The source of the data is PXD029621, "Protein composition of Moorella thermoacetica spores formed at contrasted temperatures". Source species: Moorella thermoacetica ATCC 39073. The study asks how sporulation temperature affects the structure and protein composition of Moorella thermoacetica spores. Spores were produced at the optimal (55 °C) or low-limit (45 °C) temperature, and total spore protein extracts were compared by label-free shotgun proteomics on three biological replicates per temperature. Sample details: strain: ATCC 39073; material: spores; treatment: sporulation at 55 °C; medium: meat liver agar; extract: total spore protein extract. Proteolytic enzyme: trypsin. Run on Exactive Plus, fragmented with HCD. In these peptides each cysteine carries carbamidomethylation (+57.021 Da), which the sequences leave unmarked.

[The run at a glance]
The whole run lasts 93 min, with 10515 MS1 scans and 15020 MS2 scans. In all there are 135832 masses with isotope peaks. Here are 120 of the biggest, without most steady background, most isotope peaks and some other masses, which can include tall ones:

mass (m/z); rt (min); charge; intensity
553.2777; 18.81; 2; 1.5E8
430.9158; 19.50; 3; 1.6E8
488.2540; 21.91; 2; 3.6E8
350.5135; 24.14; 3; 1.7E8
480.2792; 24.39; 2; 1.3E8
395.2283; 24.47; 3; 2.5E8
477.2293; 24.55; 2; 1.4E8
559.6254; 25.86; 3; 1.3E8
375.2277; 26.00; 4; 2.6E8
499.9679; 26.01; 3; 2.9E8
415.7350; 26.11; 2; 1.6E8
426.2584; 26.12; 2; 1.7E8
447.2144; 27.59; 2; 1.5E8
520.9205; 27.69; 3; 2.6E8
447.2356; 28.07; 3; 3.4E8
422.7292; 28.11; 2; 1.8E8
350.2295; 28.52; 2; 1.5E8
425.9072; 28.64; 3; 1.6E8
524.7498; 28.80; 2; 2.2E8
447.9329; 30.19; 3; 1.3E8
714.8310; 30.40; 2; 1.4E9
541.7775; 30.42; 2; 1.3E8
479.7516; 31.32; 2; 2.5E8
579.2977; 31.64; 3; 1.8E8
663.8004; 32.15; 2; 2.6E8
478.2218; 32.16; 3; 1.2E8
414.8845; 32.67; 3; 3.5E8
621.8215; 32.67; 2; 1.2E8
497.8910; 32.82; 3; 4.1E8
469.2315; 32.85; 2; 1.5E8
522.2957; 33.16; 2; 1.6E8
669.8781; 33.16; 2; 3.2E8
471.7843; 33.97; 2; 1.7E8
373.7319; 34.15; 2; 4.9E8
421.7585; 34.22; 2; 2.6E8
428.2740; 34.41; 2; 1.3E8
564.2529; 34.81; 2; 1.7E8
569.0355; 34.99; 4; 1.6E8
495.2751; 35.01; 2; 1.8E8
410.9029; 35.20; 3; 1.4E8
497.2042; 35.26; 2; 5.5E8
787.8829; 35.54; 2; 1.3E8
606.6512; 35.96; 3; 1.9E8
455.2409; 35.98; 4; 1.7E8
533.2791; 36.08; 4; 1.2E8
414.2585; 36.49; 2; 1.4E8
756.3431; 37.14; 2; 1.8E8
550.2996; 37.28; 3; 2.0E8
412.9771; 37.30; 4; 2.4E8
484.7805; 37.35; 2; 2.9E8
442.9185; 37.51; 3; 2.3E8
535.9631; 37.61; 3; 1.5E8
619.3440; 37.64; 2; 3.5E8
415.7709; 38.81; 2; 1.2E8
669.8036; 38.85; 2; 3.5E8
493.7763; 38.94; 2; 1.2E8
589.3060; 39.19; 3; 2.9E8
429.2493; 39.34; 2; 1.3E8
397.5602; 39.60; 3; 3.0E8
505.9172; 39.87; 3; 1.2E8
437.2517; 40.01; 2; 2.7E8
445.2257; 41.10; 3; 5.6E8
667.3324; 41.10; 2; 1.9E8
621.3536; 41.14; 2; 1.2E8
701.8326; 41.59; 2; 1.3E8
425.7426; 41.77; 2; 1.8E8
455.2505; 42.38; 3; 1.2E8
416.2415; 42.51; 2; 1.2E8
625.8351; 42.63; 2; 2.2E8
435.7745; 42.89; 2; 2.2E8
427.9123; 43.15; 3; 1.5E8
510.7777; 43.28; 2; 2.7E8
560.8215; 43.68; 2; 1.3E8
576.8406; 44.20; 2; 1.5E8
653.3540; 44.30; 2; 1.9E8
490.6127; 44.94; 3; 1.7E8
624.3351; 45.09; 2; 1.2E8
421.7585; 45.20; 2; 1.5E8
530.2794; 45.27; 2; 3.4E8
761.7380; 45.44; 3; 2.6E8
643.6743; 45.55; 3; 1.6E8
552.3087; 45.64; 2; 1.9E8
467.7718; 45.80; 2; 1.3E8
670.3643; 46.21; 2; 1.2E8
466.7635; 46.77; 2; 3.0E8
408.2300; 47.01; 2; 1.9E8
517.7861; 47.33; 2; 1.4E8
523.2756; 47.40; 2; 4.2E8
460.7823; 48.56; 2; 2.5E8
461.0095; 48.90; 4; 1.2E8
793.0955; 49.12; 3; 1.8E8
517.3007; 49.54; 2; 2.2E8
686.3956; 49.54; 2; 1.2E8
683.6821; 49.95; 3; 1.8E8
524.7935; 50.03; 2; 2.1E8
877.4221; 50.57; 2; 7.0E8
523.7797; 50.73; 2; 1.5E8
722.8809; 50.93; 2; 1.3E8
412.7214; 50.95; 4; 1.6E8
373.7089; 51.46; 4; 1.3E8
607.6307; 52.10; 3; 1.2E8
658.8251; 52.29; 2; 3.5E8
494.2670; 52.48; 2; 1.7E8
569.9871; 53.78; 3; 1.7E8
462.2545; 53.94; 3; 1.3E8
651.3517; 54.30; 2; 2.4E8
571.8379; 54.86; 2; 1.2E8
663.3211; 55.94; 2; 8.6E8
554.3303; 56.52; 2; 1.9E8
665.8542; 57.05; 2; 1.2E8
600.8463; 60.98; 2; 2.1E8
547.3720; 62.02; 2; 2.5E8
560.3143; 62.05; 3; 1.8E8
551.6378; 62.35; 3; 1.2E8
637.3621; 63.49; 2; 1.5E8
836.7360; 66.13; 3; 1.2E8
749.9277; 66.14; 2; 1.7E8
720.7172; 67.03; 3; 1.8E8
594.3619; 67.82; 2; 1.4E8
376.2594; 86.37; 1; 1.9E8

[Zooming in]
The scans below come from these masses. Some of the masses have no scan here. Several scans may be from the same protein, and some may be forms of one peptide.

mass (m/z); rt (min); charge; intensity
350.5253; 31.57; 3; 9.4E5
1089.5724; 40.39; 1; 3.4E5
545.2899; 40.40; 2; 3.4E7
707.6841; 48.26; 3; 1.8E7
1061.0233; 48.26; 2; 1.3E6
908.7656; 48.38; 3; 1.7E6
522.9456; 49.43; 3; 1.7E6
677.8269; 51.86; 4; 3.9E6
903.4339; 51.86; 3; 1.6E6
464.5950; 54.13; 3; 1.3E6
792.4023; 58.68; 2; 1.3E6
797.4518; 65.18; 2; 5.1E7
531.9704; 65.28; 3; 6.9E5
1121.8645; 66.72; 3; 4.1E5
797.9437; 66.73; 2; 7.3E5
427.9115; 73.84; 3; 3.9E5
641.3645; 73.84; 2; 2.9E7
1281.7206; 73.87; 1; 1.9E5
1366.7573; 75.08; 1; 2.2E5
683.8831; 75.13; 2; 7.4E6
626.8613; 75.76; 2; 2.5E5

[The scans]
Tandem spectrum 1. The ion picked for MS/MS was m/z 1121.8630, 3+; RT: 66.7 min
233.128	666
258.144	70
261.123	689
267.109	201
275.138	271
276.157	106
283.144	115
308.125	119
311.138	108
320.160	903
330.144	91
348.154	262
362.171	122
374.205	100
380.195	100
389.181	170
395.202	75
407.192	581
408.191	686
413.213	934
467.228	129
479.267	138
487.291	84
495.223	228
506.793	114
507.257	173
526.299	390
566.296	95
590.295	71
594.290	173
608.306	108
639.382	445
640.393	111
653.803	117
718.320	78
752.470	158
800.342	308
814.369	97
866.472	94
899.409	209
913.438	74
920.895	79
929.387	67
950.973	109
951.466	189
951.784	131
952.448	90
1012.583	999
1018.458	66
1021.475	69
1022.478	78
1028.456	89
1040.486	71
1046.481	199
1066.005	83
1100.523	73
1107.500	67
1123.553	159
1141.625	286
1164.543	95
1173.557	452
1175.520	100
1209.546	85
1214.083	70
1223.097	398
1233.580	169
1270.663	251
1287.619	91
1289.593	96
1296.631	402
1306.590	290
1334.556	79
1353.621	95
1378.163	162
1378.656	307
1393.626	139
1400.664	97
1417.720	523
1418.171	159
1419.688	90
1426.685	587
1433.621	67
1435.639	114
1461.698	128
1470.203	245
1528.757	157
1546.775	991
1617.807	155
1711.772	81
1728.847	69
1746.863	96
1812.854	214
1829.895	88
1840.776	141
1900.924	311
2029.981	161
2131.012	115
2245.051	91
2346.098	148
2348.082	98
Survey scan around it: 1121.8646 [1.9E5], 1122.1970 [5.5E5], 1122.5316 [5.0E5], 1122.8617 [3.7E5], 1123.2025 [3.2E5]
Peak labels: 1066.01 is y19++; 1233.58 is b10; 1728.85 is y16; 2131.01 is b18
First choice: FGLDFFPVYFELCPADVLYAFGAYGMPTR
How sure: unlikely, 30%
From: SpoVR (Moth_0512, Q2RL47), if the peptide is right

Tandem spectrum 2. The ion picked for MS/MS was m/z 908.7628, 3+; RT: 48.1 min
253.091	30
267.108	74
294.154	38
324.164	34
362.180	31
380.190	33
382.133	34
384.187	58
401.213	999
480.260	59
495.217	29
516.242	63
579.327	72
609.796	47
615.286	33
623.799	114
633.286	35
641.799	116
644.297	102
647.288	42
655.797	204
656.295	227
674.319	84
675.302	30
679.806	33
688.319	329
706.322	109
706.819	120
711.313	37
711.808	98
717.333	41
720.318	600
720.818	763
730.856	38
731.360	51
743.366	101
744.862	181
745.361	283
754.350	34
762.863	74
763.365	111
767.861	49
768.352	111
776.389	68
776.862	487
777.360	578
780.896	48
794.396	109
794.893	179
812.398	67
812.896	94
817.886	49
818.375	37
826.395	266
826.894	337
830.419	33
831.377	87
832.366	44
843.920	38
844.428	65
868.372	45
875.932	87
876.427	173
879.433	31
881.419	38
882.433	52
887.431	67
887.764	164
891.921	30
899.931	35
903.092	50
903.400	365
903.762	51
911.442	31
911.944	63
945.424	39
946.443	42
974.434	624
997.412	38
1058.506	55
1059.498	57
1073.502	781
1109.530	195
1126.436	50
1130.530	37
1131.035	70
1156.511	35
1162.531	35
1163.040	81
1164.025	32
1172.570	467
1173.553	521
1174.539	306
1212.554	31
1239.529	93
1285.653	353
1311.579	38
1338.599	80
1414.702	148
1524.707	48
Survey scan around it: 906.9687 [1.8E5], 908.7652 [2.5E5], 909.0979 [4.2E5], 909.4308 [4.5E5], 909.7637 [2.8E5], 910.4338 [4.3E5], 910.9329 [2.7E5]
Peak labels: 253.09 is internal DH; 267.11 is internal HE; 362.18 is internal HEL-H2O; 380.19 is internal HEL; 382.13 is internal DHE; 384.19 is y3-NH3; 401.21 is y3; 495.22 is internal LDHE; 516.24 is y4; 644.30 is y5; 647.29 is b11-NH3++; 655.80 is b11++; 656.30 is b11++ 13C; 711.31 is b12-H2O++; 711.81 is b12-NH3++; 717.33 is b6; 720.32 is b12++; 720.82 is b12++ 13C; 743.37 is y6; 767.86 is b13-H2O++; 768.35 is b13-NH3++; 776.39 is y13++; 776.86 is b13++; 777.36 is b13++ 13C; 817.89 is b14-NH3++; 826.40 is b14++; 826.89 is b14++ 13C; 831.38 is b7; 875.93 is b15++; 876.43 is b15++ 13C; 881.42 is b8-CH4SO; 887.43 is precursor-CH4SO+++; 887.76 is precursor-CH4SO+++ 13C; 903.09 is precursor-NH3+++; 903.40 is y7; 911.44 is b16++; 911.94 is b16++ 13C; 945.42 is b8; 974.43 is y8; 1058.51 is b9; 1073.50 is y9; 1109.53 is b10-CH4SO; 1156.51 is b10-NH3; 1162.53 is b20++; 1163.04 is b20++ 13C; 1172.57 is y10; 1285.65 is y11; 1414.70 is y12
First choice: AM[+15.9949]NDRINNLDHELVVACVQDPER
How sure: confident, 99%
From: Xylose isomerase (Moth_2026, Q2RGW7)

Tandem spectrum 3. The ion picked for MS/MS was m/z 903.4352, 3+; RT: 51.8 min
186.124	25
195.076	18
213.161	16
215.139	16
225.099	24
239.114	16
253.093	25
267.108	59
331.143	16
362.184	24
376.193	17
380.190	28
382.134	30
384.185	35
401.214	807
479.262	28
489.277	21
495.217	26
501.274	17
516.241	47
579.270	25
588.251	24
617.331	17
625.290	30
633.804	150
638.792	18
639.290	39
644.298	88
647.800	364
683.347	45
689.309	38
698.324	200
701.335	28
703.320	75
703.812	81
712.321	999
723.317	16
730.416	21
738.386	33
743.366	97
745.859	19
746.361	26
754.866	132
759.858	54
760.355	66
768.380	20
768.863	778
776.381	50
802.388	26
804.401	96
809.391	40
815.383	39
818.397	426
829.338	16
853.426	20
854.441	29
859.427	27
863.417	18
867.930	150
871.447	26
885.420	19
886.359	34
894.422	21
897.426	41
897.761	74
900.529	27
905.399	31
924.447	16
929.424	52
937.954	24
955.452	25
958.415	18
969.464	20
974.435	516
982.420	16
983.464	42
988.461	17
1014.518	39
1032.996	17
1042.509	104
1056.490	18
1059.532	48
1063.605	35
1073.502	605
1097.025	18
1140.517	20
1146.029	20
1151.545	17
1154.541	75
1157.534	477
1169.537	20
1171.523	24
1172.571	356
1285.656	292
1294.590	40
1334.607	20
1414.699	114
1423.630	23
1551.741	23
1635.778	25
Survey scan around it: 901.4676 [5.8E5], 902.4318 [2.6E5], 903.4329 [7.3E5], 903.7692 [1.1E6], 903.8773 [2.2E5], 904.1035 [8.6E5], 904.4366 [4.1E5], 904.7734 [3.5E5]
Relative to scan 2, the neutral mass is about 15.98 Da lighter. Recurring here: that scan's y5, y6, y8, y9, y10, y11, y12 and y13++. Shifted by that mass, divided by the ion's charge: scan 2's b6 to 701.34, b7 to 815.38, b8 to 929.42, b9 to 1042.51, b11++ to 647.80.
Peak labels: 213.16 is internal LV; 225.10 is internal DH-CO; 239.11 is internal HE-CO; 253.09 is internal DH; 267.11 is internal HE; 331.14 is internal VAC; 362.18 is internal HEL-H2O; 380.19 is internal HEL; 382.13 is internal DHE; 384.19 is y3-NH3; 401.21 is y3; 479.26 is internal HELV; 495.22 is internal LDHE; 516.24 is y4; 579.27 is b10++; 588.25 is b5; 638.79 is b11-H2O++; 639.29 is b11-NH3++; 644.30 is y5; 647.80 is b11++; 701.34 is b6; 703.32 is b12-H2O++; 703.81 is b12-NH3++; 712.32 is b12++; 743.37 is y6; 759.86 is b13-H2O++; 760.36 is b13-NH3++; 768.86 is b13++; 776.38 is y13++; 809.39 is b14-H2O++; 815.38 is b7; 818.40 is b14++; 867.93 is b15++; 897.43 is precursor-H2O+++; 897.76 is precursor-NH3+++; 929.42 is b8; 974.44 is y8; 983.46 is b17++; 1014.52 is a9; 1033.00 is b18++; 1042.51 is b9; 1073.50 is y9; 1097.03 is b19++; 1140.52 is b10-NH3; 1146.03 is b20-NH3++; 1154.54 is b20++; 1157.53 is b10; 1172.57 is y10; 1285.66 is y11; 1294.59 is b11; 1414.70 is y12; 1423.63 is b12; 1635.78 is b14
First choice: AMNDRINNLDHELVVACVQDPER
How sure: confident, 99%
From: Xylose isomerase (Moth_2026, Q2RGW7)

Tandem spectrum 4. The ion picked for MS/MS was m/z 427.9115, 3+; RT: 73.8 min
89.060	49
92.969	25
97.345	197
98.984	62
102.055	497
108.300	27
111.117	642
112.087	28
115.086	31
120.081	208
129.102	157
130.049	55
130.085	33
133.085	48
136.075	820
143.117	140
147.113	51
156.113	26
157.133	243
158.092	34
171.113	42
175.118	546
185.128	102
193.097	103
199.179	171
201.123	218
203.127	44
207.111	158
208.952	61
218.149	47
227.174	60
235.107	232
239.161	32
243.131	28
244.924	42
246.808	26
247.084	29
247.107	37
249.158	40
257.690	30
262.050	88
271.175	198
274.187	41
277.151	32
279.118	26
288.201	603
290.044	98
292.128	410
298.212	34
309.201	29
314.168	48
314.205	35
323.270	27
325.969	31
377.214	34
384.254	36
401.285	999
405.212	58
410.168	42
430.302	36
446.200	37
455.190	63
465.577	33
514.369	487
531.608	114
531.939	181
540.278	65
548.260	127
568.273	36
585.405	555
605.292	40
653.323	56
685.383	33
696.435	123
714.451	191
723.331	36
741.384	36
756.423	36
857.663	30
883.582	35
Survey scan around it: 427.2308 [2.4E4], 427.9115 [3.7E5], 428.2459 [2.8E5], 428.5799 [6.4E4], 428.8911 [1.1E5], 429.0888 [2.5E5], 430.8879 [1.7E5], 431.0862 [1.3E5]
Peak labels: 102.06 is immonium E; 112.09 is immonium R-NH3; 136.08 is immonium Y; 157.13 is internal AL-CO; 158.09 is y1-NH3; 175.12 is y1; 185.13 is internal AL; 199.18 is internal LL-CO; 207.11 is a2; 227.17 is internal LL; 235.11 is b2; 243.13 is internal LE; 249.16 is internal YL-CO; 257.69 is y4++; 271.18 is y2-NH3; 277.15 is internal YL; 288.20 is y2; 292.13 is b3; 298.21 is internal ALL; 314.17 is internal LEA; 401.29 is y3; 405.21 is internal AGYL; 455.19 is b4; 514.37 is y4; 540.28 is a5; 568.27 is b5; 585.41 is y5; 696.44 is y6-H2O; 714.45 is y6
First choice: YAGYLEALLIR
How sure: confident, 99%
From: Xylose isomerase (Moth_2026, Q2RGW7)

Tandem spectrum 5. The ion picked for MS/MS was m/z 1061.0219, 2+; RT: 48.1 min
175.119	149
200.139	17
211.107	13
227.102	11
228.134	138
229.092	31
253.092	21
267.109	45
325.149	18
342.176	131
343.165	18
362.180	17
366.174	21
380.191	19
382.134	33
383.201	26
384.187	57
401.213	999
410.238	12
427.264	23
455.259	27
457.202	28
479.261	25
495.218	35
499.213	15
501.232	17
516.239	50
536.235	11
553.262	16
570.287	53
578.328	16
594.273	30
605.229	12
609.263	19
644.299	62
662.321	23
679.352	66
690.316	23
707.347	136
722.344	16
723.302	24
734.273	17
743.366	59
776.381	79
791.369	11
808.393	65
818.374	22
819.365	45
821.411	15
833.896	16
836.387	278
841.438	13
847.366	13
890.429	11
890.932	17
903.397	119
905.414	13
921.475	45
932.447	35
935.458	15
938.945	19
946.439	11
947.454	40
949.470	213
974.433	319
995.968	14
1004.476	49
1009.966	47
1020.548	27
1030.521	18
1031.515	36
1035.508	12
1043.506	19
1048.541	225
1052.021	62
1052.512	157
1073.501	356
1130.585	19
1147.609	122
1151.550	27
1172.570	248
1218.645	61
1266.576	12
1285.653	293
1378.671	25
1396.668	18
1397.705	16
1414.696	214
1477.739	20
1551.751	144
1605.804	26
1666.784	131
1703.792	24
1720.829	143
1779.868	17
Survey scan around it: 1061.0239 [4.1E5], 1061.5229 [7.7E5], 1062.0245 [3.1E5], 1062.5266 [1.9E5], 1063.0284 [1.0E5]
Relative to scan 3, the neutral mass is about 587.25 Da lighter. Recurring here: that scan's y5, y6, y8, y9, y10, y11, y12 and y13++. Moved by the same mass: scan 3's b7 to 228.13 (b2 here), b8 to 342.18 (b3 here), b9 to 455.26 (b4 here), b10 to 570.29 (b5 here), b11 to 707.35 (b6 here).
Peak labels: 175.12 is y1; 200.14 is a2; 211.11 is b2-NH3; 227.10 is internal PE; 228.13 is b2; 229.09 is internal NN; 253.09 is internal DH; 267.11 is internal HE; 325.15 is b3-NH3; 342.18 is b3; 362.18 is internal HEL-H2O; 366.17 is internal LDH; 380.19 is internal HEL; 382.13 is internal DHE; 383.20 is y3-H2O; 384.19 is y3-NH3; 401.21 is y3; 427.26 is a4; 455.26 is b4; 457.20 is internal NNLD; 479.26 is internal HELV; 495.22 is internal LDHE; 499.21 is y4-NH3; 516.24 is y4; 553.26 is b5-NH3; 570.29 is b5; 644.30 is y5; 679.35 is a6; 690.32 is b6-NH3; 707.35 is b6; 743.37 is y6; 776.38 is y13++; 808.39 is a7; 818.37 is b7-H2O; 819.37 is b7-NH3; 833.90 is y14++; 836.39 is b7; 890.43 is y15++; 890.93 is y15++ 13C; 903.40 is y7; 921.48 is a8; 932.45 is b8-NH3; 938.95 is y16-NH3++; 947.45 is y16++; 949.47 is b8; 974.43 is y8; 995.97 is y17-NH3++; 1004.48 is y17++; 1020.55 is a9; 1030.52 is b9-H2O; 1031.52 is b9-NH3; 1048.54 is b9; 1052.02 is precursor-H2O++; 1052.51 is precursor-NH3++; 1073.50 is y9; 1130.59 is b10-NH3; 1147.61 is b10; 1172.57 is y10; 1218.65 is b11; 1285.65 is y11; 1378.67 is b12; 1414.70 is y12; 1477.74 is b13; 1551.75 is y13; 1605.80 is b14; 1666.78 is y14; 1703.79 is b15-NH3; 1720.83 is b15; 1779.87 is y15
First choice: INNLDHELVVACVQDPER
How sure: confident, 99%
From: Xylose isomerase (Moth_2026, Q2RGW7)

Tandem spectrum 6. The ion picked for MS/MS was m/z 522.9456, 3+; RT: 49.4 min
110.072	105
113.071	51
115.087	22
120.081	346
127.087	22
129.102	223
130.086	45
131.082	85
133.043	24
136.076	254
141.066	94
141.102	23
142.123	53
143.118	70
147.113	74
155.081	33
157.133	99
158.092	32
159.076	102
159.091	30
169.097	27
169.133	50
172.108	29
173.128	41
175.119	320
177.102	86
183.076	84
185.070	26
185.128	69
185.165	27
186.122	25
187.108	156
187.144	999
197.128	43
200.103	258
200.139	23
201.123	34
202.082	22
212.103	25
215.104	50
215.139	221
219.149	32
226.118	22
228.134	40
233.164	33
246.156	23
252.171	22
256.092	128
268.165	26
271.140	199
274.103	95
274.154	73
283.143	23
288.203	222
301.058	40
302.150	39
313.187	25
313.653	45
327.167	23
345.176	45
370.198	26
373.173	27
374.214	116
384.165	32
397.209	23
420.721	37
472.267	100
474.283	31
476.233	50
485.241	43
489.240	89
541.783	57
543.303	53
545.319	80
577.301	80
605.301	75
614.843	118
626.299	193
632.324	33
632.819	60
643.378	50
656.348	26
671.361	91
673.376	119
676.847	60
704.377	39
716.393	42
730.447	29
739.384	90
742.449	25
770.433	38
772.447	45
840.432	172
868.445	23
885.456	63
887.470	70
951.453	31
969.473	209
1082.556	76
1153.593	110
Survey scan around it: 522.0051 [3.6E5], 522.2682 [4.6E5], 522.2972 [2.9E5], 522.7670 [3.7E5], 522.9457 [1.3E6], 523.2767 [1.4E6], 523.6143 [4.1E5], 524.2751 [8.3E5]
Peak labels: 110.07 is immonium H; 157.13 is internal IA-CO; 158.09 is y1-NH3; 172.11 is internal AQ-CO; 175.12 is y1; 185.13 is internal IA; 187.14 is a2; 197.13 is b2-H2O; 200.10 is internal AQ; 215.14 is b2; 246.16 is y2; 268.17 is b3-H2O; 271.14 is internal AQA; 313.19 is internal IAQ; 313.65 is y5++; 370.20 is y6++; 374.21 is y3; 397.21 is b4-NH3; 420.72 is y7++; 476.23 is y8-H2O++; 485.24 is y8++; 489.24 is y4; 541.78 is y9++; 577.30 is y10++; 626.30 is y5; 632.32 is y11-H2O++; 632.82 is y11-NH3++; 676.85 is y12++; 739.38 is y6; 840.43 is y7; 969.47 is y8; 1082.56 is y9; 1153.59 is y10
First choice: TIAQAIETIHDQAR
How sure: confident, 99%
From: SpoVR (Moth_0512, Q2RL47)

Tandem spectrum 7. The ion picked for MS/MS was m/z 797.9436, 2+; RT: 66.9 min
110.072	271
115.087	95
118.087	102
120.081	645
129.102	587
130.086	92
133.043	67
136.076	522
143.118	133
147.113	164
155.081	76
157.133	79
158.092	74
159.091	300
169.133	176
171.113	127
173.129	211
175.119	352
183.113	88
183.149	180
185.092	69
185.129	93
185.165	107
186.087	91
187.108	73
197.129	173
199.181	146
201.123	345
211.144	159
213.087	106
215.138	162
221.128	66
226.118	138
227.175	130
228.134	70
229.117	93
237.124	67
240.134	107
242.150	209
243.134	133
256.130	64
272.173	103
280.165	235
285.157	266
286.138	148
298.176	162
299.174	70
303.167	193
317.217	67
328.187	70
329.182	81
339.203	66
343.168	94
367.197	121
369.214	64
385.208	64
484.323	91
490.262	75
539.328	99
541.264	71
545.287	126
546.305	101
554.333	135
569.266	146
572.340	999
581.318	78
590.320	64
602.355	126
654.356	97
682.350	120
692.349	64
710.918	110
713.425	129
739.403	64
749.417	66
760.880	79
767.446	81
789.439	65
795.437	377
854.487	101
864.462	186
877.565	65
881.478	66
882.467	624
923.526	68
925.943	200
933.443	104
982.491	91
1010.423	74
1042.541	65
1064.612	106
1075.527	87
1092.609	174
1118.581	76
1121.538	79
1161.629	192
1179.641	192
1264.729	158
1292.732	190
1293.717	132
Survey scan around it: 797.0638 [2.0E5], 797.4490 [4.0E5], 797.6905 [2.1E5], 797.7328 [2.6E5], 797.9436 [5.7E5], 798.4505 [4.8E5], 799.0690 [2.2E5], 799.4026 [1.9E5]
Peak labels: 118.09 is y1; 280.17 is internal LSP-H2O; 285.16 is y3-H2O; 286.14 is y3-NH3; 298.18 is internal LSP; 299.17 is internal LQG; 303.17 is y3; 329.18 is internal SLQ; 343.17 is b3; 385.21 is internal SPLS; 490.26 is b9++; 569.27 is b5; 581.32 is b11-H2O++; 590.32 is b11++; 654.36 is a6; 682.35 is b6; 713.43 is y7; 739.40 is b14++; 767.45 is a7; 789.44 is precursor-NH3++; 795.44 is b7; 864.46 is b8-H2O; 882.47 is b8; 1064.61 is a10; 1092.61 is b10; 1161.63 is b11-H2O; 1179.64 is b11; 1264.73 is a12; 1292.73 is b12
First choice: ARN[+0.9840]PEILSPLSLQGV
How sure: probable, 95%
From: Xylose isomerase (Moth_2026, Q2RGW7)

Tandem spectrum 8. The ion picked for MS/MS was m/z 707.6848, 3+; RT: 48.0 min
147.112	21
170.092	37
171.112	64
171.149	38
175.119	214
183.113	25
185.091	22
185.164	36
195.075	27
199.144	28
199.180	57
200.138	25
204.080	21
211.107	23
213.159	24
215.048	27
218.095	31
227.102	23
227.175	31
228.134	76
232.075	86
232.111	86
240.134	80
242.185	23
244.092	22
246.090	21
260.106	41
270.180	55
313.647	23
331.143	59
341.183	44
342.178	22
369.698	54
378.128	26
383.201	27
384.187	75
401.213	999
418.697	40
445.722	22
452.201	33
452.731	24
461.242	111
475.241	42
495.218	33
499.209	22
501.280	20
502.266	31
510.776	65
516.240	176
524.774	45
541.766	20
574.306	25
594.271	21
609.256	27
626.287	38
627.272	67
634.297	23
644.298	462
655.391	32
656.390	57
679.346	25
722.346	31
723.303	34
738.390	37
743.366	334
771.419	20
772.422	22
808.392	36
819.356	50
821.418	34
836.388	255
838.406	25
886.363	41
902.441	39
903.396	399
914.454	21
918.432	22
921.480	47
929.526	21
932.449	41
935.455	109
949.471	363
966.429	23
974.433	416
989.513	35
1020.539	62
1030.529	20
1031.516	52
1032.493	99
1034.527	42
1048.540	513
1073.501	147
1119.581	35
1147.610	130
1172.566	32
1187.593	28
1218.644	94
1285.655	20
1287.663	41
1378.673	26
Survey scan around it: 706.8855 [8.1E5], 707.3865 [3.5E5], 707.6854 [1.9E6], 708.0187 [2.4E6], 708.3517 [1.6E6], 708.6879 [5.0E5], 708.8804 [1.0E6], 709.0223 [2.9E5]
Same neutral mass as scan 5, at another charge and at about the same time. The peaks in common include that scan's y4, y5, y6, y7, y8, y9, y10 and y11.
Peak labels: 171.11 is internal VA; 171.15 is internal VV-CO; 175.12 is y1; 185.16 is internal LV-CO; 199.14 is internal VV; 200.14 is a2; 204.08 is internal AC-CO; 211.11 is b2-NH3; 213.16 is internal LV; 227.10 is internal PE; 228.13 is b2; 232.08 is internal AC; 232.11 is internal CV-CO; 244.09 is internal QD; 260.11 is internal CV; 270.18 is internal VVA; 313.65 is y5-H2O++; 331.14 is internal VAC; 342.18 is b3; 383.20 is y3-H2O; 384.19 is y3-NH3; 401.21 is y3; 418.70 is b7++; 452.20 is y7++; 475.24 is b8++; 495.22 is internal LDHE; 499.21 is y4-NH3; 516.24 is y4; 524.77 is b9++; 574.31 is b10++; 626.29 is y5-H2O; 627.27 is y5-NH3; 644.30 is y5; 743.37 is y6; 808.39 is a7; 819.36 is b7-NH3; 836.39 is b7; 886.36 is y7-NH3; 903.40 is y7; 921.48 is a8; 932.45 is b8-NH3; 949.47 is b8; 974.43 is y8; 1020.54 is a9; 1030.53 is b9-H2O; 1031.52 is b9-NH3; 1048.54 is b9; 1073.50 is y9; 1147.61 is b10; 1172.57 is y10; 1218.64 is b11; 1285.66 is y11; 1378.67 is b12
First choice: INNLDHELVVACVQDPER
How sure: confident, 99%
From: Xylose isomerase (Moth_2026, Q2RGW7)

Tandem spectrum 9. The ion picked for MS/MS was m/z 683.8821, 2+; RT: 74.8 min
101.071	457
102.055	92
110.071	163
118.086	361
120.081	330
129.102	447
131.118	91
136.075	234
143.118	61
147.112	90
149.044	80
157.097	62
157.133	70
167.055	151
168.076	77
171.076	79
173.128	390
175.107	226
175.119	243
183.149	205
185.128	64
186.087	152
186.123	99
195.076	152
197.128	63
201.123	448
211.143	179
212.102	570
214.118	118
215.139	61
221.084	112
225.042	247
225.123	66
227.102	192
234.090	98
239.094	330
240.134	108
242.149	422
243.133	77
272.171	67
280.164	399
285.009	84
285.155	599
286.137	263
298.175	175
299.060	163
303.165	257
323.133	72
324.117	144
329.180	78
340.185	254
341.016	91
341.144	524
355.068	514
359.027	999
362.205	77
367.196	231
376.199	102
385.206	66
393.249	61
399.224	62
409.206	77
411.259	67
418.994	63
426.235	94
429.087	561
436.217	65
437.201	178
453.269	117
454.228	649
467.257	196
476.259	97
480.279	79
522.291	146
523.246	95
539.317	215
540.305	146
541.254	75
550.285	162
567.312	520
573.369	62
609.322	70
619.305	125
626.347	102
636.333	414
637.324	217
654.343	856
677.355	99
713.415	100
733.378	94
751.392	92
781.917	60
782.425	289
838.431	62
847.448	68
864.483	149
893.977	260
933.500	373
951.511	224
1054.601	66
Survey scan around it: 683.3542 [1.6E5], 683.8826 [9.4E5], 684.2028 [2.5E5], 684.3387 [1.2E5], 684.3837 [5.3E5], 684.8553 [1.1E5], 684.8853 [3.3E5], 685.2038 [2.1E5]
Against scan 7, the neutral mass is about 228.12 Da lighter. Shared peaks include scan 7's y1, y3 and y7. Moved by the same mass: that scan's b5 to 341.14 (b3 here), b6 to 454.23 (b4 here), b7 to 567.31 (b5 here), b8 to 654.34 (b6 here), b10 to 864.48 (b8 here).
Peak labels: 101.07 is immonium Q; 102.06 is immonium E; 118.09 is y1; 157.10 is y2-H2O; 175.11 is y2; 195.08 is b2-NH3; 212.10 is b2; 280.16 is internal LSP-H2O; 285.16 is y3-H2O; 286.14 is y3-NH3; 298.18 is internal LSP; 303.17 is y3; 323.13 is b3-H2O; 324.12 is b3-NH3; 329.18 is internal SLQ; 340.19 is internal PEI; 341.14 is b3; 385.21 is internal SPLS; 399.22 is y4-NH3; 411.26 is internal ILSP; 426.24 is a4; 436.22 is b4-H2O; 437.20 is b4-NH3; 453.27 is internal PEIL; 454.23 is b4; 539.32 is a5; 550.29 is b5-NH3; 567.31 is b5; 626.35 is a6; 636.33 is b6-H2O; 654.34 is b6; 713.42 is y7; 751.39 is b7; 847.45 is b8-NH3; 864.48 is b8; 933.50 is b9-H2O; 951.51 is b9
First choice: NPEILSPLSLQGV
How sure: confident, 99%
From: Xylose isomerase (Moth_2026, Q2RGW7)

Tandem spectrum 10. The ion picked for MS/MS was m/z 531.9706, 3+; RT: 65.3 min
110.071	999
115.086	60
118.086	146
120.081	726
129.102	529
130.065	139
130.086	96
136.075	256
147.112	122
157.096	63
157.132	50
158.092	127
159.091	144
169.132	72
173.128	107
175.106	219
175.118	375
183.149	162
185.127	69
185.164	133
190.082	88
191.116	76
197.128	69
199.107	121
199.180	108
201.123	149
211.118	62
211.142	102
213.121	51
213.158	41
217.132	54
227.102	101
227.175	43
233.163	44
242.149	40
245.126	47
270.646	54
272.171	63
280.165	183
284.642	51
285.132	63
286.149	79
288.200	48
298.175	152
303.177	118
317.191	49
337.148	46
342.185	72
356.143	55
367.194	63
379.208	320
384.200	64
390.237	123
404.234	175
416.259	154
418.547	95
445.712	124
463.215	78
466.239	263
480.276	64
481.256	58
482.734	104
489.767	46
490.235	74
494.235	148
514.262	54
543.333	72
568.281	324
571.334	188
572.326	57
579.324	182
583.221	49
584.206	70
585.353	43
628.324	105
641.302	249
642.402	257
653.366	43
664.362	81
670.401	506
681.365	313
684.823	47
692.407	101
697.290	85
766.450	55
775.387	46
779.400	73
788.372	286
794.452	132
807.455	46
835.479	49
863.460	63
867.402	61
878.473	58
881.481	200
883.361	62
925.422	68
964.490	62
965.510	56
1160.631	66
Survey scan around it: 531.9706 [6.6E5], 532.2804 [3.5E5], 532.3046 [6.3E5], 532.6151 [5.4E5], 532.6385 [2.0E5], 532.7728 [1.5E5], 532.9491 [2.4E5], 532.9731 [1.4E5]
Relative to scan 7, this peptide measures about 0.98 Da lighter. Recurring here: that scan's y1. Shifted by that mass: scan 7's b3 to 342.19, b5 to 568.28, b6 to 681.37, b7 to 794.45, b8 to 881.48.
Peak labels: 118.09 is y1; 157.10 is y2-H2O; 175.11 is y2; 211.12 is b2-NH3; 284.64 is b5++; 342.19 is b3; 481.26 is b9-NH3++; 489.77 is b9++; 568.28 is b5; 653.37 is a6; 681.37 is b6; 766.45 is a7; 794.45 is b7; 863.46 is b8-H2O; 881.48 is b8; 1160.63 is b11-H2O
First choice: ARNPEILSPLSLQGV
How sure: probable, 90%
From: Xylose isomerase (Moth_2026, Q2RGW7)
Looks chimeric with: ARVPFVHFFDGFR/3 at m/z 532.28, with 175.12 is y1; 379.21 is y3; 494.24 is y4; 571.33 is b5; 641.30 is y5; 670.40 is b6; 788.37 is y6; 807.46 is b7; 925.42 is y7

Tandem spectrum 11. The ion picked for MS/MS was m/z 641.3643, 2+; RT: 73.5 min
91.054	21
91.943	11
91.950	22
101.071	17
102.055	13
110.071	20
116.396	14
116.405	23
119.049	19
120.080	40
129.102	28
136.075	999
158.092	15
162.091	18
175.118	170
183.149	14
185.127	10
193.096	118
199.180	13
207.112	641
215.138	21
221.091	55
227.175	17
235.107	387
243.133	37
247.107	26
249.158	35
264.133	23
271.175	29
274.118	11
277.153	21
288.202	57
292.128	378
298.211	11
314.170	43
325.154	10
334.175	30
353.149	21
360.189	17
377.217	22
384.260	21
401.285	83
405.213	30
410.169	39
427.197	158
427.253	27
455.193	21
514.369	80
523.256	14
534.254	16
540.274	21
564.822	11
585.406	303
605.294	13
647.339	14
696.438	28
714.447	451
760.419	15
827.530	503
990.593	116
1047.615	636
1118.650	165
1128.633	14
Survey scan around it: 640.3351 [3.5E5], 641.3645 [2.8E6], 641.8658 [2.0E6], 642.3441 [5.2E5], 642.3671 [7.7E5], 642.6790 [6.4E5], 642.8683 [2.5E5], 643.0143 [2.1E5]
The same neutral mass as scan 4, at another charge and at about the same time. Recurring here: scan 4's b3, b4, y1, y2, y3, y4, y5 and y6.
Peak labels: 102.06 is immonium E; 136.08 is immonium Y; 158.09 is y1-NH3; 175.12 is y1; 185.13 is internal AL; 193.10 is internal GY-CO; 199.18 is internal LL-CO; 207.11 is a2; 215.14 is internal LE-CO; 221.09 is internal GY; 227.18 is internal LL; 235.11 is b2; 243.13 is internal LE; 249.16 is internal YL-CO; 264.13 is a3; 271.18 is y2-NH3; 274.12 is b3-H2O; 277.15 is internal YL; 288.20 is y2; 292.13 is b3; 298.21 is internal ALL; 314.17 is internal LEA; 334.18 is internal GYL; 384.26 is y3-NH3; 401.29 is y3; 405.21 is internal AGYL; 427.20 is a4; 427.25 is internal LEAL; 455.19 is b4; 514.37 is y4; 585.41 is y5; 696.44 is y6-H2O; 714.45 is y6; 827.53 is y7; 990.59 is y8; 1047.62 is y9; 1118.65 is y10
First choice: YAGYLEALLIR
How sure: confident, 99%
From: Xylose isomerase (Moth_2026, Q2RGW7)

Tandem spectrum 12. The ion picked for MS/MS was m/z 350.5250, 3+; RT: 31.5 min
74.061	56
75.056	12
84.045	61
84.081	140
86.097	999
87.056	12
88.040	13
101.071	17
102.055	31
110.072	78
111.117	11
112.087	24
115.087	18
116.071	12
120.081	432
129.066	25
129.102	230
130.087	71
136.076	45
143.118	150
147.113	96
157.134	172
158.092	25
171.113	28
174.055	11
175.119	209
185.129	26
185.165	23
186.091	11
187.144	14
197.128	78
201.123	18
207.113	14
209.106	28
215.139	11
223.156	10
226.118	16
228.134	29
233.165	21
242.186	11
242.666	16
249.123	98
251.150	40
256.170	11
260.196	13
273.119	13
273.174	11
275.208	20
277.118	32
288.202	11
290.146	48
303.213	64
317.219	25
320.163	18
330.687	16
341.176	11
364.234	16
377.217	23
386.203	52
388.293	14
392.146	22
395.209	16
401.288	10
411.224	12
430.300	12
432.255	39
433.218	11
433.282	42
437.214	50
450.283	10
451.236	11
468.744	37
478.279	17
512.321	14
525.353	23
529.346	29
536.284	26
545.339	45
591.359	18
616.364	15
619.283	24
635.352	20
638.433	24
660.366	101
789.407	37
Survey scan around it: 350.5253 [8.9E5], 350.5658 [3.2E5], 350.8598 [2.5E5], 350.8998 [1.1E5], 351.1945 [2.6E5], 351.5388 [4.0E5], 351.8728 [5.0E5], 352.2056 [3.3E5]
Peak labels: 84.05 is immonium E-H2O; 84.08 is immonium K-NH3; 86.10 is immonium L/I; 88.04 is immonium D; 102.06 is immonium E; 112.09 is immonium R-NH3; 120.08 is immonium F; 158.09 is y1-NH3; 175.12 is y1; 233.17 is a2; 249.12 is internal FE-CO; 273.17 is y4++; 277.12 is internal FE; 303.21 is y2; 330.69 is y5++; 386.20 is y6-H2O++; 392.15 is internal FED; 395.21 is y6++; 432.26 is y3; 468.74 is y7++; 545.34 is y4; 660.37 is y5; 789.41 is y6
First choice: IFEDIEKR
How sure: confident, 99%
From: SpoVR (Moth_0512, Q2RL47)

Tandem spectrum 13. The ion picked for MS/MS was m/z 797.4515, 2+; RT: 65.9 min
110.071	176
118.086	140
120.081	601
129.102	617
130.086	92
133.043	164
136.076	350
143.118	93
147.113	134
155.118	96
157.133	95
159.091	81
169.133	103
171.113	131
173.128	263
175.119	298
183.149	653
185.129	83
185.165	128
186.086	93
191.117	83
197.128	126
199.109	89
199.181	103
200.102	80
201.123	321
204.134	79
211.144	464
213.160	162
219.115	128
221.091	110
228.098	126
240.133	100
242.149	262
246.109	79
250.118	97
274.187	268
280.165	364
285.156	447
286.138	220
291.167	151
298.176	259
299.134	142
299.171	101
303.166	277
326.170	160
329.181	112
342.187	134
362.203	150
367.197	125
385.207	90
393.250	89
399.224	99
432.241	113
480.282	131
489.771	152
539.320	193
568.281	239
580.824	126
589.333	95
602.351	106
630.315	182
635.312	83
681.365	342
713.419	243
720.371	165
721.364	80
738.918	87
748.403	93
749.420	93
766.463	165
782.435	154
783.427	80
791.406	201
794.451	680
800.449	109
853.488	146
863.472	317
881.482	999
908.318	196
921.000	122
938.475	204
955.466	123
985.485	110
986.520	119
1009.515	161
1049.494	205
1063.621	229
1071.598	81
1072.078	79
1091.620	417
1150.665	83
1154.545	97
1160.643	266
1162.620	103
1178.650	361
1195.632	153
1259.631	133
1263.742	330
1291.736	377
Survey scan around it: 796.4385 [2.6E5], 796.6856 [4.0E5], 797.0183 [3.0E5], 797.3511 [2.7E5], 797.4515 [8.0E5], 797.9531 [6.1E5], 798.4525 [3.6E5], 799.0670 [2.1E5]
The same neutral mass as scan 10, at another charge. Shared peaks include that scan's b3, b5, b6, b7, b8, b9++ and y1.
Peak labels: 118.09 is y1; 280.17 is internal LSP-H2O; 285.16 is y3-H2O; 286.14 is y3-NH3; 298.18 is internal LSP; 299.17 is internal LQG; 303.17 is y3; 329.18 is internal SLQ; 342.19 is b3; 385.21 is internal SPLS; 399.22 is y4-NH3; 432.24 is b8-H2O++; 489.77 is b9++; 539.32 is internal PLSLQ; 568.28 is b5; 580.82 is b11-H2O++; 681.37 is b6; 713.42 is y7; 738.92 is b14++; 782.44 is y8-H2O; 783.43 is y8-NH3; 794.45 is b7; 800.45 is y8; 853.49 is a8; 863.47 is b8-H2O; 881.48 is b8; 1063.62 is a10; 1091.62 is b10; 1160.64 is b11-H2O; 1178.65 is b11; 1263.74 is a12; 1291.74 is b12
First choice: ARNPEILSPLSLQGV
How sure: confident, 99%
From: Xylose isomerase (Moth_2026, Q2RGW7)

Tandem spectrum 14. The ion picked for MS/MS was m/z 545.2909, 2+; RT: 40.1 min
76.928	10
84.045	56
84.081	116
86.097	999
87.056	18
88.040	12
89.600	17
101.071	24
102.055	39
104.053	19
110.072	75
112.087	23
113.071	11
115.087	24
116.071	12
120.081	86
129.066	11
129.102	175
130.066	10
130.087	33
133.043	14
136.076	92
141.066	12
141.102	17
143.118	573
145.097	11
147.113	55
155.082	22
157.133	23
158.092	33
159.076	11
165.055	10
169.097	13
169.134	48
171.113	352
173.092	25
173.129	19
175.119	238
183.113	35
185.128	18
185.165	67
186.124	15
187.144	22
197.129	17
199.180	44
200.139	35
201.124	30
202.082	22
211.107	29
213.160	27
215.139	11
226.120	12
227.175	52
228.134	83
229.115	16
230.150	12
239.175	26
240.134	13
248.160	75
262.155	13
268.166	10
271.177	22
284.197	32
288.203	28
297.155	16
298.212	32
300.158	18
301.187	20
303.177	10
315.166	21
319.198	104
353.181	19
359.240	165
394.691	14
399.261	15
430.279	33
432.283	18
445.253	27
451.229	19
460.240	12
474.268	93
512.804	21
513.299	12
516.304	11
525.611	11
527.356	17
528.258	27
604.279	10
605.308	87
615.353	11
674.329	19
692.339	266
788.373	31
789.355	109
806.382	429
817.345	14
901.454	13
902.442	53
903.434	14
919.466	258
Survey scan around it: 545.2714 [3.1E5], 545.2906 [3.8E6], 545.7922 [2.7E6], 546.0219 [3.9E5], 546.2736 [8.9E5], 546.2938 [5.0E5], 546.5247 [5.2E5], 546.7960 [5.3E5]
Peak labels: 86.10 is immonium L/I; 87.06 is immonium N; 88.04 is immonium D; 104.05 is immonium M; 112.09 is immonium R-NH3; 143.12 is a2; 157.13 is internal AI-CO; 158.09 is y1-NH3; 171.11 is b2; 175.12 is y1; 185.13 is internal AI; 185.17 is internal VI-CO; 200.14 is internal IN-CO; 202.08 is internal NS; 213.16 is internal VI; 228.13 is internal IN; 271.18 is y2-NH3; 284.20 is b3; 288.20 is y2; 297.16 is internal INS-H2O; 315.17 is internal INS; 359.24 is y3; 394.69 is y7-H2O++; 451.23 is y8-H2O++; 460.24 is y8++; 474.27 is y4; 605.31 is y5; 674.33 is y6-H2O; 692.34 is y6; 788.37 is y7-H2O; 789.36 is y7-NH3; 806.38 is y7; 901.45 is y8-H2O; 902.44 is y8-NH3; 919.47 is y8
First choice: AVINSMDAIR
How sure: confident, 99%
From: Xylose isomerase (Moth_2026, Q2RGW7)

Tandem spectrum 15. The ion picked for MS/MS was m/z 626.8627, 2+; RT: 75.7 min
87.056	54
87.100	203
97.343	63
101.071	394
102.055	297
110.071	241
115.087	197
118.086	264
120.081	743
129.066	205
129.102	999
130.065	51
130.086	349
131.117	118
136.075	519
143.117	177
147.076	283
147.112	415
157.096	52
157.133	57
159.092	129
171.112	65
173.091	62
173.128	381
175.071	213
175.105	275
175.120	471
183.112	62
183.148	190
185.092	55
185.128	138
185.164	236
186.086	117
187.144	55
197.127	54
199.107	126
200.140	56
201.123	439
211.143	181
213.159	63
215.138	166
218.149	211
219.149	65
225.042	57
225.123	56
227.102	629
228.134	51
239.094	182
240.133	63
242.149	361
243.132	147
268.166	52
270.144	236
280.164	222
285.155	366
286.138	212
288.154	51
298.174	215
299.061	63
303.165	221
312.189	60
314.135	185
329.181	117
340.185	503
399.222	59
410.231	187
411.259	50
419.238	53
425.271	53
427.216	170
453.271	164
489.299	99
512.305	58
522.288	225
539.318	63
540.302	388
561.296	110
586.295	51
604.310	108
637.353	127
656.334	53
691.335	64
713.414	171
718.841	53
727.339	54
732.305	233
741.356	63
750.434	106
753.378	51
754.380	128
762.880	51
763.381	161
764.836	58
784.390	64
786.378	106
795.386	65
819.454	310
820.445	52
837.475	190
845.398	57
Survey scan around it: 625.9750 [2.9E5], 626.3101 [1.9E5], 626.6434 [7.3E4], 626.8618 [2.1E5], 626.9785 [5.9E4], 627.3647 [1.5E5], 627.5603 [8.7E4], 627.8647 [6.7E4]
Against scan 9, this peptide measures about 114.04 Da lighter. Shared peaks include that scan's y1, y2, y3 and y7. Shifted by that mass: scan 9's b3 to 227.10 (b2 here), b4 to 340.19 (b3 here), b5 to 453.27 (b4 here), b6 to 540.30 (b5 here), b7 to 637.35 (b6 here).
Peak labels: 101.07 is immonium Q; 102.06 is immonium E; 118.09 is y1; 157.10 is y2-H2O; 175.11 is y2; 199.11 is a2; 227.10 is b2; 280.16 is internal LSP-H2O; 285.16 is y3-H2O; 286.14 is y3-NH3; 298.17 is internal LSP; 303.17 is y3; 312.19 is a3; 329.18 is internal SLQ; 340.19 is b3; 399.22 is y4-NH3; 411.26 is internal ILSP; 425.27 is a4; 453.27 is b4; 512.31 is a5; 522.29 is b5-H2O; 539.32 is internal PLSLQ; 540.30 is b5; 637.35 is b6; 713.41 is y7; 750.43 is b7; 819.45 is b8-H2O; 837.48 is b8
First choice: PEILSPLSLQGV
How sure: confident, 99%
From: Xylose isomerase (Moth_2026, Q2RGW7)

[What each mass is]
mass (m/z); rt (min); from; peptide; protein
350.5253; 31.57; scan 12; IFEDIEKR; SpoVR (Q2RL47)
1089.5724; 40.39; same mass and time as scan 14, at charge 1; AVINSMDAIR; Xylose isomerase (Q2RGW7)
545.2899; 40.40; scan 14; AVINSMDAIR; Xylose isomerase (Q2RGW7)
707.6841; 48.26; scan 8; INNLDHELVVACVQDPER; Xylose isomerase (Q2RGW7)
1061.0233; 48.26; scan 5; INNLDHELVVACVQDPER; Xylose isomerase (Q2RGW7)
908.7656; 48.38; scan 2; AM[+15.9949]NDRINNLDHELVVACVQDPER; Xylose isomerase (Q2RGW7)
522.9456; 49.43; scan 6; TIAQAIETIHDQAR; SpoVR (Q2RL47)
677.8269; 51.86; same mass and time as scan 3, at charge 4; AMNDRINNLDHELVVACVQDPER; Xylose isomerase (Q2RGW7)
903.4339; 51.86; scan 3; AMNDRINNLDHELVVACVQDPER; Xylose isomerase (Q2RGW7)
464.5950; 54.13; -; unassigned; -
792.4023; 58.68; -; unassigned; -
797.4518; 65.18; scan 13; ARNPEILSPLSLQGV; Xylose isomerase (Q2RGW7)
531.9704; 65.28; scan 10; ARNPEILSPLSLQGV; Xylose isomerase (Q2RGW7)
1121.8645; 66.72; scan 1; FGLDFFPVYFELCPADVLYAFGAYGMPTR (only a guess); SpoVR (Q2RL47), if the peptide is right
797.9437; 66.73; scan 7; ARN[+0.9840]PEILSPLSLQGV; Xylose isomerase (Q2RGW7)
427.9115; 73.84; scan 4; YAGYLEALLIR; Xylose isomerase (Q2RGW7)
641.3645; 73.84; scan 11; YAGYLEALLIR; Xylose isomerase (Q2RGW7)
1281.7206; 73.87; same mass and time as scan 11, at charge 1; YAGYLEALLIR; Xylose isomerase (Q2RGW7)
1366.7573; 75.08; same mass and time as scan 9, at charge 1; NPEILSPLSLQGV; Xylose isomerase (Q2RGW7)
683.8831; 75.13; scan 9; NPEILSPLSLQGV; Xylose isomerase (Q2RGW7)
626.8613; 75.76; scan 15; PEILSPLSLQGV; Xylose isomerase (Q2RGW7)

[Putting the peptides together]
- Scans 2, 3, 4, 5, 7, 8, 9, 10, 11, 13, 14 and 15: 7 peptides of Xylose isomerase (Moth_2026, Q2RGW7). These scans cover residues 320-363 and 366-380 of its 380 residues.
- Scans 6 and 12: 2 peptides of SpoVR (Moth_0512, Q2RL47). These scans cover residues 7-20 and 306-313 of its 466 residues. Scan 1 may belong here too.